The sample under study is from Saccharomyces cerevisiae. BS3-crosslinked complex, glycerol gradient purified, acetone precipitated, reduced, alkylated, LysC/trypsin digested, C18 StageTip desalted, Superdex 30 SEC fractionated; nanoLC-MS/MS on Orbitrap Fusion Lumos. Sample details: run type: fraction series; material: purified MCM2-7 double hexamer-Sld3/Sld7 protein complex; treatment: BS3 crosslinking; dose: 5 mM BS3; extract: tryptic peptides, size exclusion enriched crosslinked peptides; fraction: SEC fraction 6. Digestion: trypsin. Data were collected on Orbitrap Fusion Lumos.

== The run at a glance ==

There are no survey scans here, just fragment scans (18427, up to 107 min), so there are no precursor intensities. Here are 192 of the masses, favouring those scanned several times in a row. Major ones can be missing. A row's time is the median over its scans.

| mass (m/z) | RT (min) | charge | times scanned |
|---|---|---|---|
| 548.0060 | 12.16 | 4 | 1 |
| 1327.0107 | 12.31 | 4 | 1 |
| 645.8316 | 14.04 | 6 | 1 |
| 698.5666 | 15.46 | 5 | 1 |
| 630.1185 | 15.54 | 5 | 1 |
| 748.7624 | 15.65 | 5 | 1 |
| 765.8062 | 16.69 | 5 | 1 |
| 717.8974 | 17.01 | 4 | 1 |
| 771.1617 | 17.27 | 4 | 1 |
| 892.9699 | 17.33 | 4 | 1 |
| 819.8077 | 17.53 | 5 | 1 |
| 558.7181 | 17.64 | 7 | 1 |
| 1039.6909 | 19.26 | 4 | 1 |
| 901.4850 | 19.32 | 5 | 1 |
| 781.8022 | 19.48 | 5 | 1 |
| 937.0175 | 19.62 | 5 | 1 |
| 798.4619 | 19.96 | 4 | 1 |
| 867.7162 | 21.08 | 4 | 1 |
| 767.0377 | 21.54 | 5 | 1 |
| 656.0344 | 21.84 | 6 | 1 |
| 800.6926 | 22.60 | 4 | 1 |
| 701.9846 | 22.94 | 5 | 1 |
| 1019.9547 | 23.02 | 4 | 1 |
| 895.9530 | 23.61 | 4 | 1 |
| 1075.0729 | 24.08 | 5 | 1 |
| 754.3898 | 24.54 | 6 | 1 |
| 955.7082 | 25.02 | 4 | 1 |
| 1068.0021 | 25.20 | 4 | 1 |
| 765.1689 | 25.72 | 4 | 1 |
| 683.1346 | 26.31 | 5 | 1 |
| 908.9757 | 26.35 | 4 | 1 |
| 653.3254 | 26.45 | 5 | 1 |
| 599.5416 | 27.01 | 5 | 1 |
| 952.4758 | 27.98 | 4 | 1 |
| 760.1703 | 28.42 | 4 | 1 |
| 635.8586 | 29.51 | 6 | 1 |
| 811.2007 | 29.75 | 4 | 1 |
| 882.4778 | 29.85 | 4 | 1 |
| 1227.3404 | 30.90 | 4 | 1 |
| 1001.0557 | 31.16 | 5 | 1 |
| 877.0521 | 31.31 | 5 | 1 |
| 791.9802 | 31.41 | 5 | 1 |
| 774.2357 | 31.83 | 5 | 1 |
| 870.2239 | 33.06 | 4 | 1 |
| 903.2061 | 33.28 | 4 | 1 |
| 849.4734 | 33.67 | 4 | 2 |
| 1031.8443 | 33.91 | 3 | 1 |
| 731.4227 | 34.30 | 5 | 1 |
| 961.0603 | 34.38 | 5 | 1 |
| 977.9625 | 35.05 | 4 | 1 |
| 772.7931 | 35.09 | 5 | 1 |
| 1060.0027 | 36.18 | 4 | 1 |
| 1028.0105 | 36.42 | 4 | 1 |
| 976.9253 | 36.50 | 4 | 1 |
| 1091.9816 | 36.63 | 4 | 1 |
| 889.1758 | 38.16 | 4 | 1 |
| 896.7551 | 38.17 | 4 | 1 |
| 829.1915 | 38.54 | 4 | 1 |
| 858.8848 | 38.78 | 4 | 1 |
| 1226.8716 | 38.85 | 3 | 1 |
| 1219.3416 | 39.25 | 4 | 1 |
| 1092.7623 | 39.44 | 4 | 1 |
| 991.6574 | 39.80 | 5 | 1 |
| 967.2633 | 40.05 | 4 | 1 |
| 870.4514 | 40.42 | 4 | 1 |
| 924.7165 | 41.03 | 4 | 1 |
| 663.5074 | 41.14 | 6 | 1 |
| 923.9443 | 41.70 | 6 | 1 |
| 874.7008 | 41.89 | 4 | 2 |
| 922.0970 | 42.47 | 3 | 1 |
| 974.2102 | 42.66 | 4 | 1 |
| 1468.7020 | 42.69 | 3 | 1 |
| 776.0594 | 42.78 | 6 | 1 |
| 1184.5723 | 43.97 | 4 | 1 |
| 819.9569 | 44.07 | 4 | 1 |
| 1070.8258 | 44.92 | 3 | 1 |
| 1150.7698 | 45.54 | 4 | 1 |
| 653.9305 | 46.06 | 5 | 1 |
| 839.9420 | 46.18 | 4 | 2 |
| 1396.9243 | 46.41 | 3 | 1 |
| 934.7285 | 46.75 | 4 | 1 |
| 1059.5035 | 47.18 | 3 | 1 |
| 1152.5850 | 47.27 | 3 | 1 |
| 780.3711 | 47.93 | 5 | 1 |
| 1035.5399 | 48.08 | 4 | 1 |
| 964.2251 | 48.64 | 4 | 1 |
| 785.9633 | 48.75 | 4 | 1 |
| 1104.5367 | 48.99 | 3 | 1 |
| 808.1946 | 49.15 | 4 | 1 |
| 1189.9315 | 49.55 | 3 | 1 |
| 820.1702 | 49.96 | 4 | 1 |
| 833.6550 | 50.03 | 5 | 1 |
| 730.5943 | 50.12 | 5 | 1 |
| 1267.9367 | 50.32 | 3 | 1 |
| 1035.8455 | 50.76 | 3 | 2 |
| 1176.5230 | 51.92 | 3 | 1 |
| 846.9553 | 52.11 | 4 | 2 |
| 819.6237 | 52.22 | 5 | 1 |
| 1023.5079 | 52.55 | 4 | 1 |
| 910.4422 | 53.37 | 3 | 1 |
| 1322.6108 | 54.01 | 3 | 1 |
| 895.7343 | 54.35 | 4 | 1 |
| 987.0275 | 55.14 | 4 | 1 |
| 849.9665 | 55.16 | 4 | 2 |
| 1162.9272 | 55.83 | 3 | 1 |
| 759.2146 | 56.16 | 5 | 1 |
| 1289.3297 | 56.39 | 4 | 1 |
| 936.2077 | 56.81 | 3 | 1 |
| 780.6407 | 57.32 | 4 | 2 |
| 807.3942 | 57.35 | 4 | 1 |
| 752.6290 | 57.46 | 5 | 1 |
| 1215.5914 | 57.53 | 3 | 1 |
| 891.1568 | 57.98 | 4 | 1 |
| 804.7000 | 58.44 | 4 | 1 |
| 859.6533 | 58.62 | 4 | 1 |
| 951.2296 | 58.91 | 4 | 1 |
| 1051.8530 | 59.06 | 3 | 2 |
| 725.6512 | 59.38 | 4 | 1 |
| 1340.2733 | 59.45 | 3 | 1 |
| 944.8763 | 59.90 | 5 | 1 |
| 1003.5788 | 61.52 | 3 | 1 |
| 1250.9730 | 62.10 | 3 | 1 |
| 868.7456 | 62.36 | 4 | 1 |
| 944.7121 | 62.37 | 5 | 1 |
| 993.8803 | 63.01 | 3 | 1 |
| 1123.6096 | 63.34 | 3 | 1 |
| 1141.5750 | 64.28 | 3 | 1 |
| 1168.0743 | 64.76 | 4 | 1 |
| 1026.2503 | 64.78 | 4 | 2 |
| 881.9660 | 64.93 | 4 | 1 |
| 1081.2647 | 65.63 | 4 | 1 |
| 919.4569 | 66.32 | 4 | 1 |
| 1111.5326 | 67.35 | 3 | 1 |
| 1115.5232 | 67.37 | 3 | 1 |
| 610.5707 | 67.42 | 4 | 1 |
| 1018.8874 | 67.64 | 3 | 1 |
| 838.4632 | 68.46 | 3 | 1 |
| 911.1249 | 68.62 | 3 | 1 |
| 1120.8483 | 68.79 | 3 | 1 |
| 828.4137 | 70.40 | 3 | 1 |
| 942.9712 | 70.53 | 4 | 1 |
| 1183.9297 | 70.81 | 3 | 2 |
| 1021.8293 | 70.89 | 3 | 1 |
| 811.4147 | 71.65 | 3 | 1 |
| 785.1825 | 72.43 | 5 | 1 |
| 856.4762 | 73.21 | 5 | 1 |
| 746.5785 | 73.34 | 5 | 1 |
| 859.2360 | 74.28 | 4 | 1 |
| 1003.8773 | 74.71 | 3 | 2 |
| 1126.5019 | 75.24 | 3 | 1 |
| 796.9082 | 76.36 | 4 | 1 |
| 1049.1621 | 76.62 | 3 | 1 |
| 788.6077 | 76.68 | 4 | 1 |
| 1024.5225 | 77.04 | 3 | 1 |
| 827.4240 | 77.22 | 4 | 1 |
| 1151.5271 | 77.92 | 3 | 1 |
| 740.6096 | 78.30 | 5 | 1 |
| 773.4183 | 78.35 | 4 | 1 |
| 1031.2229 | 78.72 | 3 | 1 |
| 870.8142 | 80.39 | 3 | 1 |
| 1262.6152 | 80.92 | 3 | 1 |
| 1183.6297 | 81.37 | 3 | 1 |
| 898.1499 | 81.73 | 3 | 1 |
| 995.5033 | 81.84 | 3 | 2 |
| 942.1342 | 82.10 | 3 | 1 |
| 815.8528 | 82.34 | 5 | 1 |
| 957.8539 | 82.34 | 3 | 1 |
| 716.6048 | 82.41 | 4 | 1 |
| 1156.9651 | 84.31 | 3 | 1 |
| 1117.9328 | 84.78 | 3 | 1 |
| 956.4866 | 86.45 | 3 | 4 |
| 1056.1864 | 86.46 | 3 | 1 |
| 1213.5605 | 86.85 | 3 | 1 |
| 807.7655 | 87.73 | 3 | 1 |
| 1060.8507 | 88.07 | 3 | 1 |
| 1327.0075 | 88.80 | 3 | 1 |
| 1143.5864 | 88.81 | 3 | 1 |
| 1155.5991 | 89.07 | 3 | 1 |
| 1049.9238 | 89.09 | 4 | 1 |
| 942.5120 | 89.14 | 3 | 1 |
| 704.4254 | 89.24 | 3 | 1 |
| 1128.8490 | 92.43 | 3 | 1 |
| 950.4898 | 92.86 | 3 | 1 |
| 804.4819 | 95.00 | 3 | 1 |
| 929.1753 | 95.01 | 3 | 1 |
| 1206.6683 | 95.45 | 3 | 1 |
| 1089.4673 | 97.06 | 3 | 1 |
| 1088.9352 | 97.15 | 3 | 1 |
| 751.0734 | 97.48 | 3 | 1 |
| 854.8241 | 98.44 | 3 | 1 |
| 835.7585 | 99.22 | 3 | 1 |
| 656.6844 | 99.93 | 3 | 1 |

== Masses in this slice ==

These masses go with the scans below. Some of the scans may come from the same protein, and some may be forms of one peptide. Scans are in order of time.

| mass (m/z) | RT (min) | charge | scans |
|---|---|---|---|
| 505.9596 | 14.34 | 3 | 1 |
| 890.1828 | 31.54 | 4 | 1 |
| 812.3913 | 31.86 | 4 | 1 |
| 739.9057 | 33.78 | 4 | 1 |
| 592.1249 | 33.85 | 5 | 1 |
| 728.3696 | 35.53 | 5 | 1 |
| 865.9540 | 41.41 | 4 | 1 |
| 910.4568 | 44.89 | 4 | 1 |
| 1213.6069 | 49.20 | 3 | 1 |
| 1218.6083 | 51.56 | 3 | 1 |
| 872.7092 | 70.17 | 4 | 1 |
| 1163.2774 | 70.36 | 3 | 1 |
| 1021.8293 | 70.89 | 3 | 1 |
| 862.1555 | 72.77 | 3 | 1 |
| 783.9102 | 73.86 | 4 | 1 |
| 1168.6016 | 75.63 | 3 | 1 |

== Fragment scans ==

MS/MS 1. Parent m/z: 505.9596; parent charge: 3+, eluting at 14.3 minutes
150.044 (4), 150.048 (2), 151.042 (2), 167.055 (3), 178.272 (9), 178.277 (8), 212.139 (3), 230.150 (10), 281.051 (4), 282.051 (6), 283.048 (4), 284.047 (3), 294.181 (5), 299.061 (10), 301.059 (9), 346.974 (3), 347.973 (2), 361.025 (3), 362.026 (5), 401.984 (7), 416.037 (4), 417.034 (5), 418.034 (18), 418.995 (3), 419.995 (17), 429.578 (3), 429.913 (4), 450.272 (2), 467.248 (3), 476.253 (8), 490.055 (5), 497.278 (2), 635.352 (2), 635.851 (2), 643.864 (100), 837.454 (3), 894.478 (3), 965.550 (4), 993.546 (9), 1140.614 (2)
Top hit: TKPGDRVNVVGVFK
Reliability: 0.60
Protein: DNA replication licensing factor MCM3 (MCM3, P24279), if the peptide is right
Peak identities:
* 212.14 = b2-H2O
* 230.15 = b2
* 294.18 = y2
* 429.58 = y12+++
* 429.91 = y12+++ 13C
* 450.27 = y4
* 635.35 = y12-NH3++
* 635.85 = y12-NH3++ 13C
* 643.86 = y12++

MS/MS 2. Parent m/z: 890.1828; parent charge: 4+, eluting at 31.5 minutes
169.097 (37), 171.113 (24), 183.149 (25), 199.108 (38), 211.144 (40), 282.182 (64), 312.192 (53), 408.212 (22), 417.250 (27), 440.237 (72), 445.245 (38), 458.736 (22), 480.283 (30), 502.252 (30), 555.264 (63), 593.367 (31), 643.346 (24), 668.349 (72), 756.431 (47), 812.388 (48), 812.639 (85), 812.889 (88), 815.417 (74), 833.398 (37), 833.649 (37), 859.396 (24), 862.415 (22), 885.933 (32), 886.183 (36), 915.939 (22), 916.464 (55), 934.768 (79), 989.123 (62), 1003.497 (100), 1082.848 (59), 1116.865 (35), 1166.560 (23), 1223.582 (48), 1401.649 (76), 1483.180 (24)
Top hit: IPTPAIYPTEDTEGNKLTTEYGYSTFIDHQR
Reliability: 0.99
Protein: DNA replication licensing factor MCM3 (MCM3, P24279)
Peak identities:
* 169.10 = internal PA
* 171.11 = internal PT-CO
* 183.15 = a2
* 199.11 = internal PT
* 211.14 = b2
* 282.18 = internal PAI
* 312.19 = b3
* 408.21 = y6++
* 440.24 = y3
* 445.25 = internal PAIY
* 458.74 = y7++
* 480.28 = b5
* 502.25 = y8++
* 555.26 = y4
* 593.37 = b6
* 643.35 = internal PTPAIY
* 668.35 = y5
* 756.43 = b7
* 812.39 = y28++++
* 812.64 = y28++++ 13C
* 812.89 = y28++++ 13C2
* 815.42 = y6
* 859.40 = y14++
* 885.93 = prec-NH3++++
* 886.18 = prec-NH3++++ 13C
* 915.94 = y15++
* 916.46 = y7
* 934.77 = y24+++
* 989.12 = y25+++
* 1003.50 = y8
* 1082.85 = y28+++
* 1166.56 = y9
* 1223.58 = y10
* 1401.65 = y24++
* 1483.18 = y25++

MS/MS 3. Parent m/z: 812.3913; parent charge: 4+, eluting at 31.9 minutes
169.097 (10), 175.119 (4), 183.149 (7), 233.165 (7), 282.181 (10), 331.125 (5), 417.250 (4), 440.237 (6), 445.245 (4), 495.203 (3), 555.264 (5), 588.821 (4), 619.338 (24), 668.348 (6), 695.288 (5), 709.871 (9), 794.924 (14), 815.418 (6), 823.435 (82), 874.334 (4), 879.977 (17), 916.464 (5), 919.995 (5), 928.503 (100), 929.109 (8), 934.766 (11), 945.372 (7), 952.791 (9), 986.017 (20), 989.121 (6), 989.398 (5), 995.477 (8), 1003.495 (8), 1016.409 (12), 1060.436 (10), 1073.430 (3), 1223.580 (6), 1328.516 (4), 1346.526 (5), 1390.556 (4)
Relative to scan 2, the neutral mass is about 311.17 Da lighter. Shared peaks include that scan's y4, y5, y6, y7, y8, y10, y24+++ and y25+++.
Top hit: PAIYPTEDTEGNKLTTEYGYSTFIDHQR
Reliability: 0.90
Protein: DNA replication licensing factor MCM3 (MCM3, P24279)
Peak identities:
* 169.10 = b2
* 175.12 = y1
* 282.18 = b3
* 417.25 = a4
* 440.24 = y3
* 445.25 = b4
* 555.26 = y4
* 668.35 = y5
* 815.42 = y6
* 916.46 = y7
* 934.77 = y24+++
* 989.12 = y25+++
* 1003.50 = y8
* 1223.58 = y10

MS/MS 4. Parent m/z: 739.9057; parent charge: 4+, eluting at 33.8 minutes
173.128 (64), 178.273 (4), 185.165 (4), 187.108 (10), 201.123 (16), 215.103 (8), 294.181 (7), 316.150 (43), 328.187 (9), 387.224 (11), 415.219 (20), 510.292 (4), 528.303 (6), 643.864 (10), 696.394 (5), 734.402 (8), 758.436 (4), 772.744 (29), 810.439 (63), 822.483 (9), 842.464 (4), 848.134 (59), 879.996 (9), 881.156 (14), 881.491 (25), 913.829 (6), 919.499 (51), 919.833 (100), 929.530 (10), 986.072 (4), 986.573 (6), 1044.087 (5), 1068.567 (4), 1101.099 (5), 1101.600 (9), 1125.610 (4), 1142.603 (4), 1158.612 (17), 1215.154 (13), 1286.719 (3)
Top hit: SIDVILDDDLVDKTKPGDRVNVVGVFK
Reliability: 0.99
Protein: DNA replication licensing factor MCM3 (MCM3, P24279)
Peak identities:
* 173.13 = a2
* 187.11 = internal DV-CO
* 201.12 = b2
* 215.10 = internal DV
* 294.18 = y2
* 316.15 = b3
* 328.19 = internal IDV
* 387.22 = a4
* 415.22 = b4
* 510.29 = b5-H2O
* 528.30 = b5
* 643.86 = y12++
* 734.40 = y20+++
* 758.44 = y14++
* 772.74 = y21+++
* 810.44 = y22+++
* 822.48 = y15++
* 848.13 = y23+++
* 880.00 = y16++
* 881.16 = y24+++
* 881.49 = y24+++ 13C
* 919.50 = y25+++
* 919.83 = y25+++ 13C
* 929.53 = y17++
* 986.07 = y18++
* 986.57 = y18++ 13C
* 1101.10 = y20++
* 1101.60 = y20++ 13C
* 1158.61 = y21++
* 1215.15 = y22++
* 1286.72 = y12

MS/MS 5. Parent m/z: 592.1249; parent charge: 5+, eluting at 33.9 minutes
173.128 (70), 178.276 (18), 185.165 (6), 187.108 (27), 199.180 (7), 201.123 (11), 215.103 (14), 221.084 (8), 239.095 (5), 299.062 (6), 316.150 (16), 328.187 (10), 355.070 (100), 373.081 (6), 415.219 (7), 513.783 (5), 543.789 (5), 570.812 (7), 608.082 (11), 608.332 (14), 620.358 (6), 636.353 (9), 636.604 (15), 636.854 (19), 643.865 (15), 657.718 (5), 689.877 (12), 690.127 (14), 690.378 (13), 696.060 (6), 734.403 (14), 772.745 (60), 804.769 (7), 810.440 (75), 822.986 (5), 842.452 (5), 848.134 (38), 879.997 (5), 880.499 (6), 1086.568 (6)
The same neutral mass as scan 4, in a different charge state and at about the same time. Recurring here: that scan's b3, b4, y12++, y16++, y20+++, y21+++, y22+++ and y23+++.
Top hit: SIDVILDDDLVDKTKPGDRVNVVGVFK
Reliability: 0.90
Protein: DNA replication licensing factor MCM3 (MCM3, P24279)
Peak identities:
* 173.13 = a2
* 187.11 = internal DV-CO
* 201.12 = b2
* 215.10 = internal DV
* 316.15 = b3
* 328.19 = internal IDV
* 415.22 = b4
* 643.87 = y12++
* 657.72 = y18+++
* 696.06 = y19+++
* 734.40 = y20+++
* 772.75 = y21+++
* 810.44 = y22+++
* 848.13 = y23+++
* 880.00 = y16++
* 880.50 = y16++ 13C

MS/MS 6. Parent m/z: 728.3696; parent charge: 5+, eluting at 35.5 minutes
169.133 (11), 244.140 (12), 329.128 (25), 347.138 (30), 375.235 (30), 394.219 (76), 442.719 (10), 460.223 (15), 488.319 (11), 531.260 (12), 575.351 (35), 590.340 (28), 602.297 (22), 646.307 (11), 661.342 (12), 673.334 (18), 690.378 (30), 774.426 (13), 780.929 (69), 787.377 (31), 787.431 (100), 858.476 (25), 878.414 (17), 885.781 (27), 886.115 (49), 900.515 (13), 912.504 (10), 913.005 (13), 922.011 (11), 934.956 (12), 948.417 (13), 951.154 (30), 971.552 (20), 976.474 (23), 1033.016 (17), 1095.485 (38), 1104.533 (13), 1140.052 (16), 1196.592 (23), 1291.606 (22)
Top hit: C[+57.0215]SVIAAANPVFGQYDVNRDPHQNIALPDSLLSR
Reliability: 0.90
Protein: DNA replication licensing factor MCM3 (MCM3, P24279)
Peak identities:
* 244.14 = y2-H2O
* 329.13 = b3-H2O
* 347.14 = b3
* 375.24 = y3
* 394.22 = y7++
* 460.22 = b4
* 488.32 = y4
* 531.26 = b5
* 575.35 = y5
* 602.30 = b6
* 661.34 = internal PHQNIA
* 673.33 = b7
* 690.38 = y6
* 780.93 = y14++
* 787.38 = b8
* 787.43 = y7
* 885.78 = y23+++
* 886.12 = y23+++ 13C
* 900.52 = y8
* 971.55 = y9

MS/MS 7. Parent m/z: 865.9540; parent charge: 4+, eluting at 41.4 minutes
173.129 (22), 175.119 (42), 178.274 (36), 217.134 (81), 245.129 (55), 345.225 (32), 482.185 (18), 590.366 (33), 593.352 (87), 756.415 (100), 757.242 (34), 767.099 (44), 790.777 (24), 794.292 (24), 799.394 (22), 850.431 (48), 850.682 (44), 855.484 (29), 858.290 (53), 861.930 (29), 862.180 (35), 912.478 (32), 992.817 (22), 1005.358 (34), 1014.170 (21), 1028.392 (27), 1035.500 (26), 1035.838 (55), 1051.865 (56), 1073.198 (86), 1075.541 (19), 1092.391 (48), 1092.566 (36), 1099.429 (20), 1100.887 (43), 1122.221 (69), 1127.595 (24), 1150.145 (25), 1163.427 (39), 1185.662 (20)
Top hit: SLGAGGM[+15.9949]NQSNSNTLIGFKTLILGNTVYPLHAR
Reliability: 0.60
Protein: DNA replication licensing factor MCM3 (MCM3, P24279), if the peptide is right
Peak identities:
* 173.13 = a2
* 175.12 = y1
* 593.35 = y5
* 756.42 = y6
* 855.48 = y7
* 1127.60 = y10

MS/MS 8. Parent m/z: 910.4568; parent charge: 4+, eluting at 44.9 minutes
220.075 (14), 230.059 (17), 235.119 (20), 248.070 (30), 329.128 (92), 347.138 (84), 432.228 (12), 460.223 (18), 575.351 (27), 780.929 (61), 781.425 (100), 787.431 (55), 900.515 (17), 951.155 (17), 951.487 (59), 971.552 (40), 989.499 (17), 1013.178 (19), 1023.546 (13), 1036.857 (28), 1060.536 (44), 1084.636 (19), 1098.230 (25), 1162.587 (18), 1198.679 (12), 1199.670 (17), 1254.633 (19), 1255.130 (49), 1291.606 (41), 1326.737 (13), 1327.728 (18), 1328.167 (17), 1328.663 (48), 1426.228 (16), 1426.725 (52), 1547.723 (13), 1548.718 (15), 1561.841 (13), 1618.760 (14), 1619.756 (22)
Top hit: C[+57.0215]SVIAAANPVFGQYDVN[+0.9840]RDPHQNIALPDSLLSR
Reliability: 0.40
Alternatives: C[+57.0215]SVIAAANPVFGQYDVNRDPHQN[+0.9840]IALPDSLLSR - 0.30; C[+57.0215]SVIAAANPVFGQYDVNRDPHQ[+0.9840]NIALPDSLLSR - 0.20
Protein: DNA replication licensing factor MCM3 (MCM3, P24279)
Peak identities under the best match:
* 220.08 = a2
* 230.06 = b2-H2O
* 235.12 = internal PH
* 248.07 = b2
* 329.13 = b3-H2O
* 347.14 = b3
* 432.23 = a4
* 460.22 = b4
* 575.35 = y5
* 780.93 = y14++
* 781.43 = y14++ 13C
* 787.43 = y7
* 900.52 = y8
* 951.49 = y25+++
* 971.55 = y9
* 989.50 = y26+++
* 1013.18 = y27+++
* 1023.55 = y18++
* 1036.86 = y28+++
* 1060.54 = y29+++
* 1084.64 = y10
* 1098.23 = y30+++
* 1162.59 = y20++
* 1198.68 = y11
* 1255.13 = y22++
* 1326.74 = y12
* 1328.66 = y23++
* 1426.73 = y25++

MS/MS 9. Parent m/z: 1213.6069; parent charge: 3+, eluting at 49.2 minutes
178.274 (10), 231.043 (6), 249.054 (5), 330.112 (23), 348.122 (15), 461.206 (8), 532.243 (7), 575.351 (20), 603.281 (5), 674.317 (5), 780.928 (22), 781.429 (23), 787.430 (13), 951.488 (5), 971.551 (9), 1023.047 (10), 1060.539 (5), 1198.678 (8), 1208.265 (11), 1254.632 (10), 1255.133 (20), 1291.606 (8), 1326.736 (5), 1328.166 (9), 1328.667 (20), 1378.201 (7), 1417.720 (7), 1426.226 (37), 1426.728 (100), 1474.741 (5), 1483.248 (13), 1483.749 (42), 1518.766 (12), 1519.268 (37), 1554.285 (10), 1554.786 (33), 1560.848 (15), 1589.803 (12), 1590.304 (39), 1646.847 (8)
Top hit: no reliable match

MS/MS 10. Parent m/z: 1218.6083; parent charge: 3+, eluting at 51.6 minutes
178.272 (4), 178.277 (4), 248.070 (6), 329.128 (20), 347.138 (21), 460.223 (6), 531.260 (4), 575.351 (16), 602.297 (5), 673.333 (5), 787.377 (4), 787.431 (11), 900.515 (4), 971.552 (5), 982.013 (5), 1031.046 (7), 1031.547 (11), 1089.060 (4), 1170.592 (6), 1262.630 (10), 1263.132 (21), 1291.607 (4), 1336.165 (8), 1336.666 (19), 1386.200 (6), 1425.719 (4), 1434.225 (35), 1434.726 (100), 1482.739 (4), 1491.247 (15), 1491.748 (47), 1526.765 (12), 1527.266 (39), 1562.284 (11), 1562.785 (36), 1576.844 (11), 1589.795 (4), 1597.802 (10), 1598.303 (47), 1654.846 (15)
Against scan 6, this peptide measures about 15.99 Da heavier. Shared peaks include that scan's b5, b6, b7, b8, y5, y7, y8 and y9.
Top hit: C[+57.0215]SVIAAANPVFGQYDVNRDPH[+15.9949]QNIALPDSLLSR
Reliability: 0.60
Alternatives: C[+57.0215]SVIAAANPVFGQYDVNRDP[+15.9949]HQNIALPDSLLSR - 0.10
Protein: DNA replication licensing factor MCM3 (MCM3, P24279), if the peptide is right
Peak identities under the best match:
* 248.07 = b2
* 329.13 = b3-H2O
* 347.14 = b3
* 460.22 = b4
* 531.26 = b5
* 575.35 = y5
* 602.30 = b6
* 673.33 = b7
* 787.38 = b8
* 787.43 = y7
* 900.52 = y8
* 971.55 = y9
* 1031.05 = y18++
* 1031.55 = y18++ 13C
* 1262.63 = y22++
* 1263.13 = y22++ 13C
* 1336.17 = y23++
* 1336.67 = y23++ 13C
* 1425.72 = y25-NH3++
* 1491.25 = y26++
* 1491.75 = y26++ 13C
* 1526.77 = y27++
* 1527.27 = y27++ 13C
* 1562.28 = y28++
* 1562.79 = y28++ 13C
* 1576.84 = y14
* 1597.80 = y29++

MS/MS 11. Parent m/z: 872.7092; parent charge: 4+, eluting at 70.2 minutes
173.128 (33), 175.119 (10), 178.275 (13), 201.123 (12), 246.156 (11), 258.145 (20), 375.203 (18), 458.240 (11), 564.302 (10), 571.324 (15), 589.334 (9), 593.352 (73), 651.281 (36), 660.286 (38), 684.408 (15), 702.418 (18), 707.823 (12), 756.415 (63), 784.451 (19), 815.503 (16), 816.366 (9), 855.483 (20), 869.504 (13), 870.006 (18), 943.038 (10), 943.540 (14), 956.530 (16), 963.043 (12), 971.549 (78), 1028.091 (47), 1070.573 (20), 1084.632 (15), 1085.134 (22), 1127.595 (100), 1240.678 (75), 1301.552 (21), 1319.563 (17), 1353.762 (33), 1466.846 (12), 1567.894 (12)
Top hit: SLGAGGMNQSNSNTLIGFK[+42.0106]TLILGNTVYPLHAR at M+1
Reliability: 0.99
Protein: DNA replication licensing factor MCM3 (MCM3, P24279)
Peak identities:
* 173.13 = a2
* 175.12 = y1
* 201.12 = b2
* 246.16 = y2
* 258.15 = b3
* 375.20 = internal GFK[+42.0106]
* 564.30 = y10++
* 593.35 = y5
* 756.42 = y6
* 784.45 = y14++
* 816.37 = b9
* 855.48 = y7
* 869.50 = y15++
* 870.01 = y15++ 13C
* 943.04 = y16++
* 943.54 = y16++ 13C
* 956.53 = y8
* 963.04 = y17-NH3++
* 971.55 = y17++
* 1028.09 = y18++
* 1070.57 = y9
* 1084.63 = y19++
* 1085.13 = y19++ 13C
* 1127.60 = y10
* 1240.68 = y11
* 1301.55 = b14-H2O
* 1319.56 = b14
* 1353.76 = y12
* 1466.85 = y13
* 1567.89 = y14

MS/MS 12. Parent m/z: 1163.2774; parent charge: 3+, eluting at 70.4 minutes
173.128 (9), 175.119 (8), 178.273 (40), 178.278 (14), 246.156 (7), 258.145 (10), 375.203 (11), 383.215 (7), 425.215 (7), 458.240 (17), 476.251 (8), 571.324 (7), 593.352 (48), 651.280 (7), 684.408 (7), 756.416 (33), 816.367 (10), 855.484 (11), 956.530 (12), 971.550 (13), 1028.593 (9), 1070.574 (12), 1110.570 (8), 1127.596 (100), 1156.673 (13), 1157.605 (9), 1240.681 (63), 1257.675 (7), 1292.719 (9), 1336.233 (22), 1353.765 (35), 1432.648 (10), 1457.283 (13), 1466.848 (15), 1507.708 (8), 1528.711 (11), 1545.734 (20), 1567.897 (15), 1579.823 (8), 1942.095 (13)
Top hit: SLGAGGMNQSNSNTLIGFK[+42.0106]TLILGNTVYPLHAR at M+1
Reliability: 0.99
Protein: DNA replication licensing factor MCM3 (MCM3, P24279)
Peak identities:
* 173.13 = a2
* 175.12 = y1
* 246.16 = y2
* 258.15 = b3
* 375.20 = internal GFK[+42.0106]
* 383.22 = y3
* 425.22 = b6-H2O
* 476.25 = internal GFK[+42.0106]T
* 593.35 = y5
* 756.42 = y6
* 816.37 = b9
* 855.48 = y7
* 956.53 = y8
* 971.55 = y17++
* 1070.57 = y9
* 1110.57 = y10-NH3
* 1127.60 = y10
* 1240.68 = y11
* 1292.72 = y23++
* 1336.23 = y24++
* 1353.77 = y12
* 1432.65 = b15
* 1457.28 = y26++
* 1466.85 = y13
* 1528.71 = b16-NH3
* 1545.73 = b16
* 1567.90 = y14
* 1579.82 = y29++
* 1942.10 = y17

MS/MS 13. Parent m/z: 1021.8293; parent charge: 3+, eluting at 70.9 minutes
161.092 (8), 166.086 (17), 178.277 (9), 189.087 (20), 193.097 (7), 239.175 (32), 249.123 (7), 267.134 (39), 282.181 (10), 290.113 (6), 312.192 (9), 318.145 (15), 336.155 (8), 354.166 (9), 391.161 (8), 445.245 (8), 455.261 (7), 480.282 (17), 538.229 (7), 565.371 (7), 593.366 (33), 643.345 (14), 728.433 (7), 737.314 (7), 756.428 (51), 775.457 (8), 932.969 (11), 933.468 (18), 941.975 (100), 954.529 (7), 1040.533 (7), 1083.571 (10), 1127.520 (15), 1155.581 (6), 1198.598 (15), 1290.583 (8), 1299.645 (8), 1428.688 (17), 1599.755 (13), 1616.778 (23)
Against scan 2, the neutral mass is about 494.24 Da lighter. Shared peaks include scan 2's b3, b5, b6 and b7.
Top hit: IPTPAIYPTEDTEGNK[+42.0106]LTTEYGYSTFI
Reliability: 0.90
Protein: DNA replication licensing factor MCM3 (MCM3, P24279)
Peak identities:
* 161.09 = internal ST-CO
* 189.09 = internal ST
* 249.12 = internal TF
* 282.18 = internal PAI
* 312.19 = b3
* 318.15 = internal STF-H2O
* 336.16 = internal STF
* 445.25 = internal PAIY
* 455.26 = internal GNK[+42.0106]L
* 480.28 = b5
* 565.37 = a6
* 593.37 = b6
* 643.35 = internal PTPAIY
* 728.43 = a7
* 756.43 = b7
* 932.97 = b17-H2O++
* 933.47 = b17-NH3++
* 941.98 = b17++
* 954.53 = b9
* 1083.57 = b10
* 1198.60 = b11
* 1299.65 = b12
* 1428.69 = b13
* 1599.76 = b15

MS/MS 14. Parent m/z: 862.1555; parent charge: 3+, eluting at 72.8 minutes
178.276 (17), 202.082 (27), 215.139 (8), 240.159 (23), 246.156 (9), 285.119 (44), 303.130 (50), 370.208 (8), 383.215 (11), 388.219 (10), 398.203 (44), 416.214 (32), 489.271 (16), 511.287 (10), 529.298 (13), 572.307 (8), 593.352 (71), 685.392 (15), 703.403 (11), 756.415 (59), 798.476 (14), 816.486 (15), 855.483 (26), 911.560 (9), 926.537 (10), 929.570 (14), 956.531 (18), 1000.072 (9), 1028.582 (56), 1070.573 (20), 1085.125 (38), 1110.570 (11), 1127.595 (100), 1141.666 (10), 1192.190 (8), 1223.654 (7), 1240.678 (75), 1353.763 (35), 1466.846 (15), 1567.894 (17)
Top hit: NSNTLIGFK[+42.0106]TLILGNTVYPLHAR
Reliability: 0.85
Protein: DNA replication licensing factor MCM3 (MCM3, P24279)
Peak identities:
* 202.08 = b2
* 215.14 = internal TL
* 246.16 = y2
* 285.12 = internal SNT-H2O
* 303.13 = internal SNT
* 383.22 = y3
* 416.21 = internal SNTL
* 593.35 = y5
* 756.42 = y6
* 855.48 = y7
* 956.53 = y8
* 1070.57 = y9
* 1110.57 = y10-NH3
* 1127.60 = y10
* 1223.65 = y11-NH3
* 1240.68 = y11
* 1353.76 = y12
* 1466.85 = y13
* 1567.89 = y14

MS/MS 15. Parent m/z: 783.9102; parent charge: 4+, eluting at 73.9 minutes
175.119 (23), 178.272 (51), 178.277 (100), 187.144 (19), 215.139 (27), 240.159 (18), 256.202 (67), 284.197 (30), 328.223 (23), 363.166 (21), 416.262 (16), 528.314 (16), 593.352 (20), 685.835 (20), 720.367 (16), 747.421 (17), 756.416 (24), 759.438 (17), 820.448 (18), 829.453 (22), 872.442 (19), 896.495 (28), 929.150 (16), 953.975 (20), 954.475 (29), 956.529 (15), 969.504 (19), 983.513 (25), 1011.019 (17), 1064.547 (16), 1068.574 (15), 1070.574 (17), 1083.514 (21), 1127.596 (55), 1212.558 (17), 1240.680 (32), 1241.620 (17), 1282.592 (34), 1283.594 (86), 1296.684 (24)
Compared with scan 14, this peptide measures about 548.17 Da heavier. Shared peaks include that scan's y5, y6, y8, y9, y10 and y11.
Top hit: GGM[+15.9949]NQSNSNTLIGFKTLILGNTVYPLHAR
Reliability: 0.90
Protein: DNA replication licensing factor MCM3 (MCM3, P24279)
Peak identities:
* 175.12 = y1
* 593.35 = y5
* 756.42 = y6
* 956.53 = y8
* 1070.57 = y9
* 1127.60 = y10
* 1240.68 = y11

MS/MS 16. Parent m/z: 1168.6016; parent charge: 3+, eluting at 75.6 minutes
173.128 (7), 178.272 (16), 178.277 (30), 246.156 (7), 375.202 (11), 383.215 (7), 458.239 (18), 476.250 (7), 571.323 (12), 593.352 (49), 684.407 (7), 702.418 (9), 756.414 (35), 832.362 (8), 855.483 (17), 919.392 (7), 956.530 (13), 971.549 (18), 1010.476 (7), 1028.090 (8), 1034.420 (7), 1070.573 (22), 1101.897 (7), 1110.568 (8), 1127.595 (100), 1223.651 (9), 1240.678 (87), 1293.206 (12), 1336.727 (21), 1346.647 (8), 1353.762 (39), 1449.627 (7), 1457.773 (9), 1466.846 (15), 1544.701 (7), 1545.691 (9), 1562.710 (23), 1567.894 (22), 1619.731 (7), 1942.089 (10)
Relative to scan 15, this peptide measures about 371.17 Da heavier. Recurring here: scan 15's y5, y6, y8, y9, y10 and y11.
Top hit: SLGAGGM[+15.9949]NQSN[+0.9840]SNTLIGFK[+42.0106]TLILGNTVYPLHAR
Reliability: 0.70
Alternatives: SLGAGGM[+15.9949]NQSNSN[+0.9840]TLIGFK[+42.0106]TLILGNTVYPLHAR - 0.20
Protein: DNA replication licensing factor MCM3 (MCM3, P24279)
Peak identities under the best match:
* 173.13 = a2
* 246.16 = y2
* 375.20 = internal GFK[+42.0106]
* 383.22 = y3
* 476.25 = internal GFK[+42.0106]T
* 593.35 = y5
* 756.41 = y6
* 832.36 = b9
* 855.48 = y7
* 919.39 = b10
* 956.53 = y8
* 971.55 = y17++
* 1010.48 = b20-H2O++
* 1028.09 = y18++
* 1034.42 = b11
* 1070.57 = y9
* 1101.90 = y31+++
* 1110.57 = y10-NH3
* 1127.60 = y10
* 1223.65 = y11-NH3
* 1240.68 = y11
* 1293.21 = y23++
* 1336.73 = y24++
* 1353.76 = y12
* 1449.63 = b15
* 1457.77 = y26++
* 1466.85 = y13
* 1544.70 = b16-H2O
* 1545.69 = b16-NH3
* 1562.71 = b16
* 1567.89 = y14
* 1619.73 = b17
* 1942.09 = y17

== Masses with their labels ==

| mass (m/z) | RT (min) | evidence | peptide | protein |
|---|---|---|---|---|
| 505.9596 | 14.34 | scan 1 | TKPGDRVNVVGVFK (uncertain) | MCM3, if the peptide is right |
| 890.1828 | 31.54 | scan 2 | IPTPAIYPTEDTEGNKLTTEYGYSTFIDHQR | MCM3 |
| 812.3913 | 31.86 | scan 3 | PAIYPTEDTEGNKLTTEYGYSTFIDHQR | MCM3 |
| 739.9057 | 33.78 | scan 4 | SIDVILDDDLVDKTKPGDRVNVVGVFK | MCM3 |
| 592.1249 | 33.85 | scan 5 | SIDVILDDDLVDKTKPGDRVNVVGVFK | MCM3 |
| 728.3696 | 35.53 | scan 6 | C[+57.0215]SVIAAANPVFGQYDVNRDPHQNIALPDSLLSR | MCM3 |
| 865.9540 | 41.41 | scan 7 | SLGAGGM[+15.9949]NQSNSNTLIGFKTLILGNTVYPLHAR (uncertain) | MCM3, if the peptide is right |
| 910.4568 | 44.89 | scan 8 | C[+57.0215]SVIAAANPVFGQYDVN[+0.9840]RDPHQNIALPDSLLSR (site uncertain) | MCM3 |
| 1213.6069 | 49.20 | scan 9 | unknown | - |
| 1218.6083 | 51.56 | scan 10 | C[+57.0215]SVIAAANPVFGQYDVNRDPH[+15.9949]QNIALPDSLLSR (uncertain) | MCM3, if the peptide is right |
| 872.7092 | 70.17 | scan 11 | SLGAGGMNQSNSNTLIGFK[+42.0106]TLILGNTVYPLHAR at M+1 | MCM3 |
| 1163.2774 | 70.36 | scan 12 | SLGAGGMNQSNSNTLIGFK[+42.0106]TLILGNTVYPLHAR at M+1 | MCM3 |
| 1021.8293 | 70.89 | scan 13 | IPTPAIYPTEDTEGNK[+42.0106]LTTEYGYSTFI | MCM3 |
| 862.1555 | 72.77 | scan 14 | NSNTLIGFK[+42.0106]TLILGNTVYPLHAR | MCM3 |
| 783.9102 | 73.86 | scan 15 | GGM[+15.9949]NQSNSNTLIGFKTLILGNTVYPLHAR | MCM3 |
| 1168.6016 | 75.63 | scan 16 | SLGAGGM[+15.9949]NQSN[+0.9840]SNTLIGFK[+42.0106]TLILGNTVYPLHAR (uncertain) | MCM3 |

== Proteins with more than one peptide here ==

- Scans 2, 3, 4, 5, 6, 8, 11, 12, 13, 14, 15 and 16: 8 peptides of DNA replication licensing factor MCM3 (MCM3, P24279). These scans cover residues 225-255, 273-332 and 510-542 of its 971 residues. Scans 1, 7 and 10 may belong here too.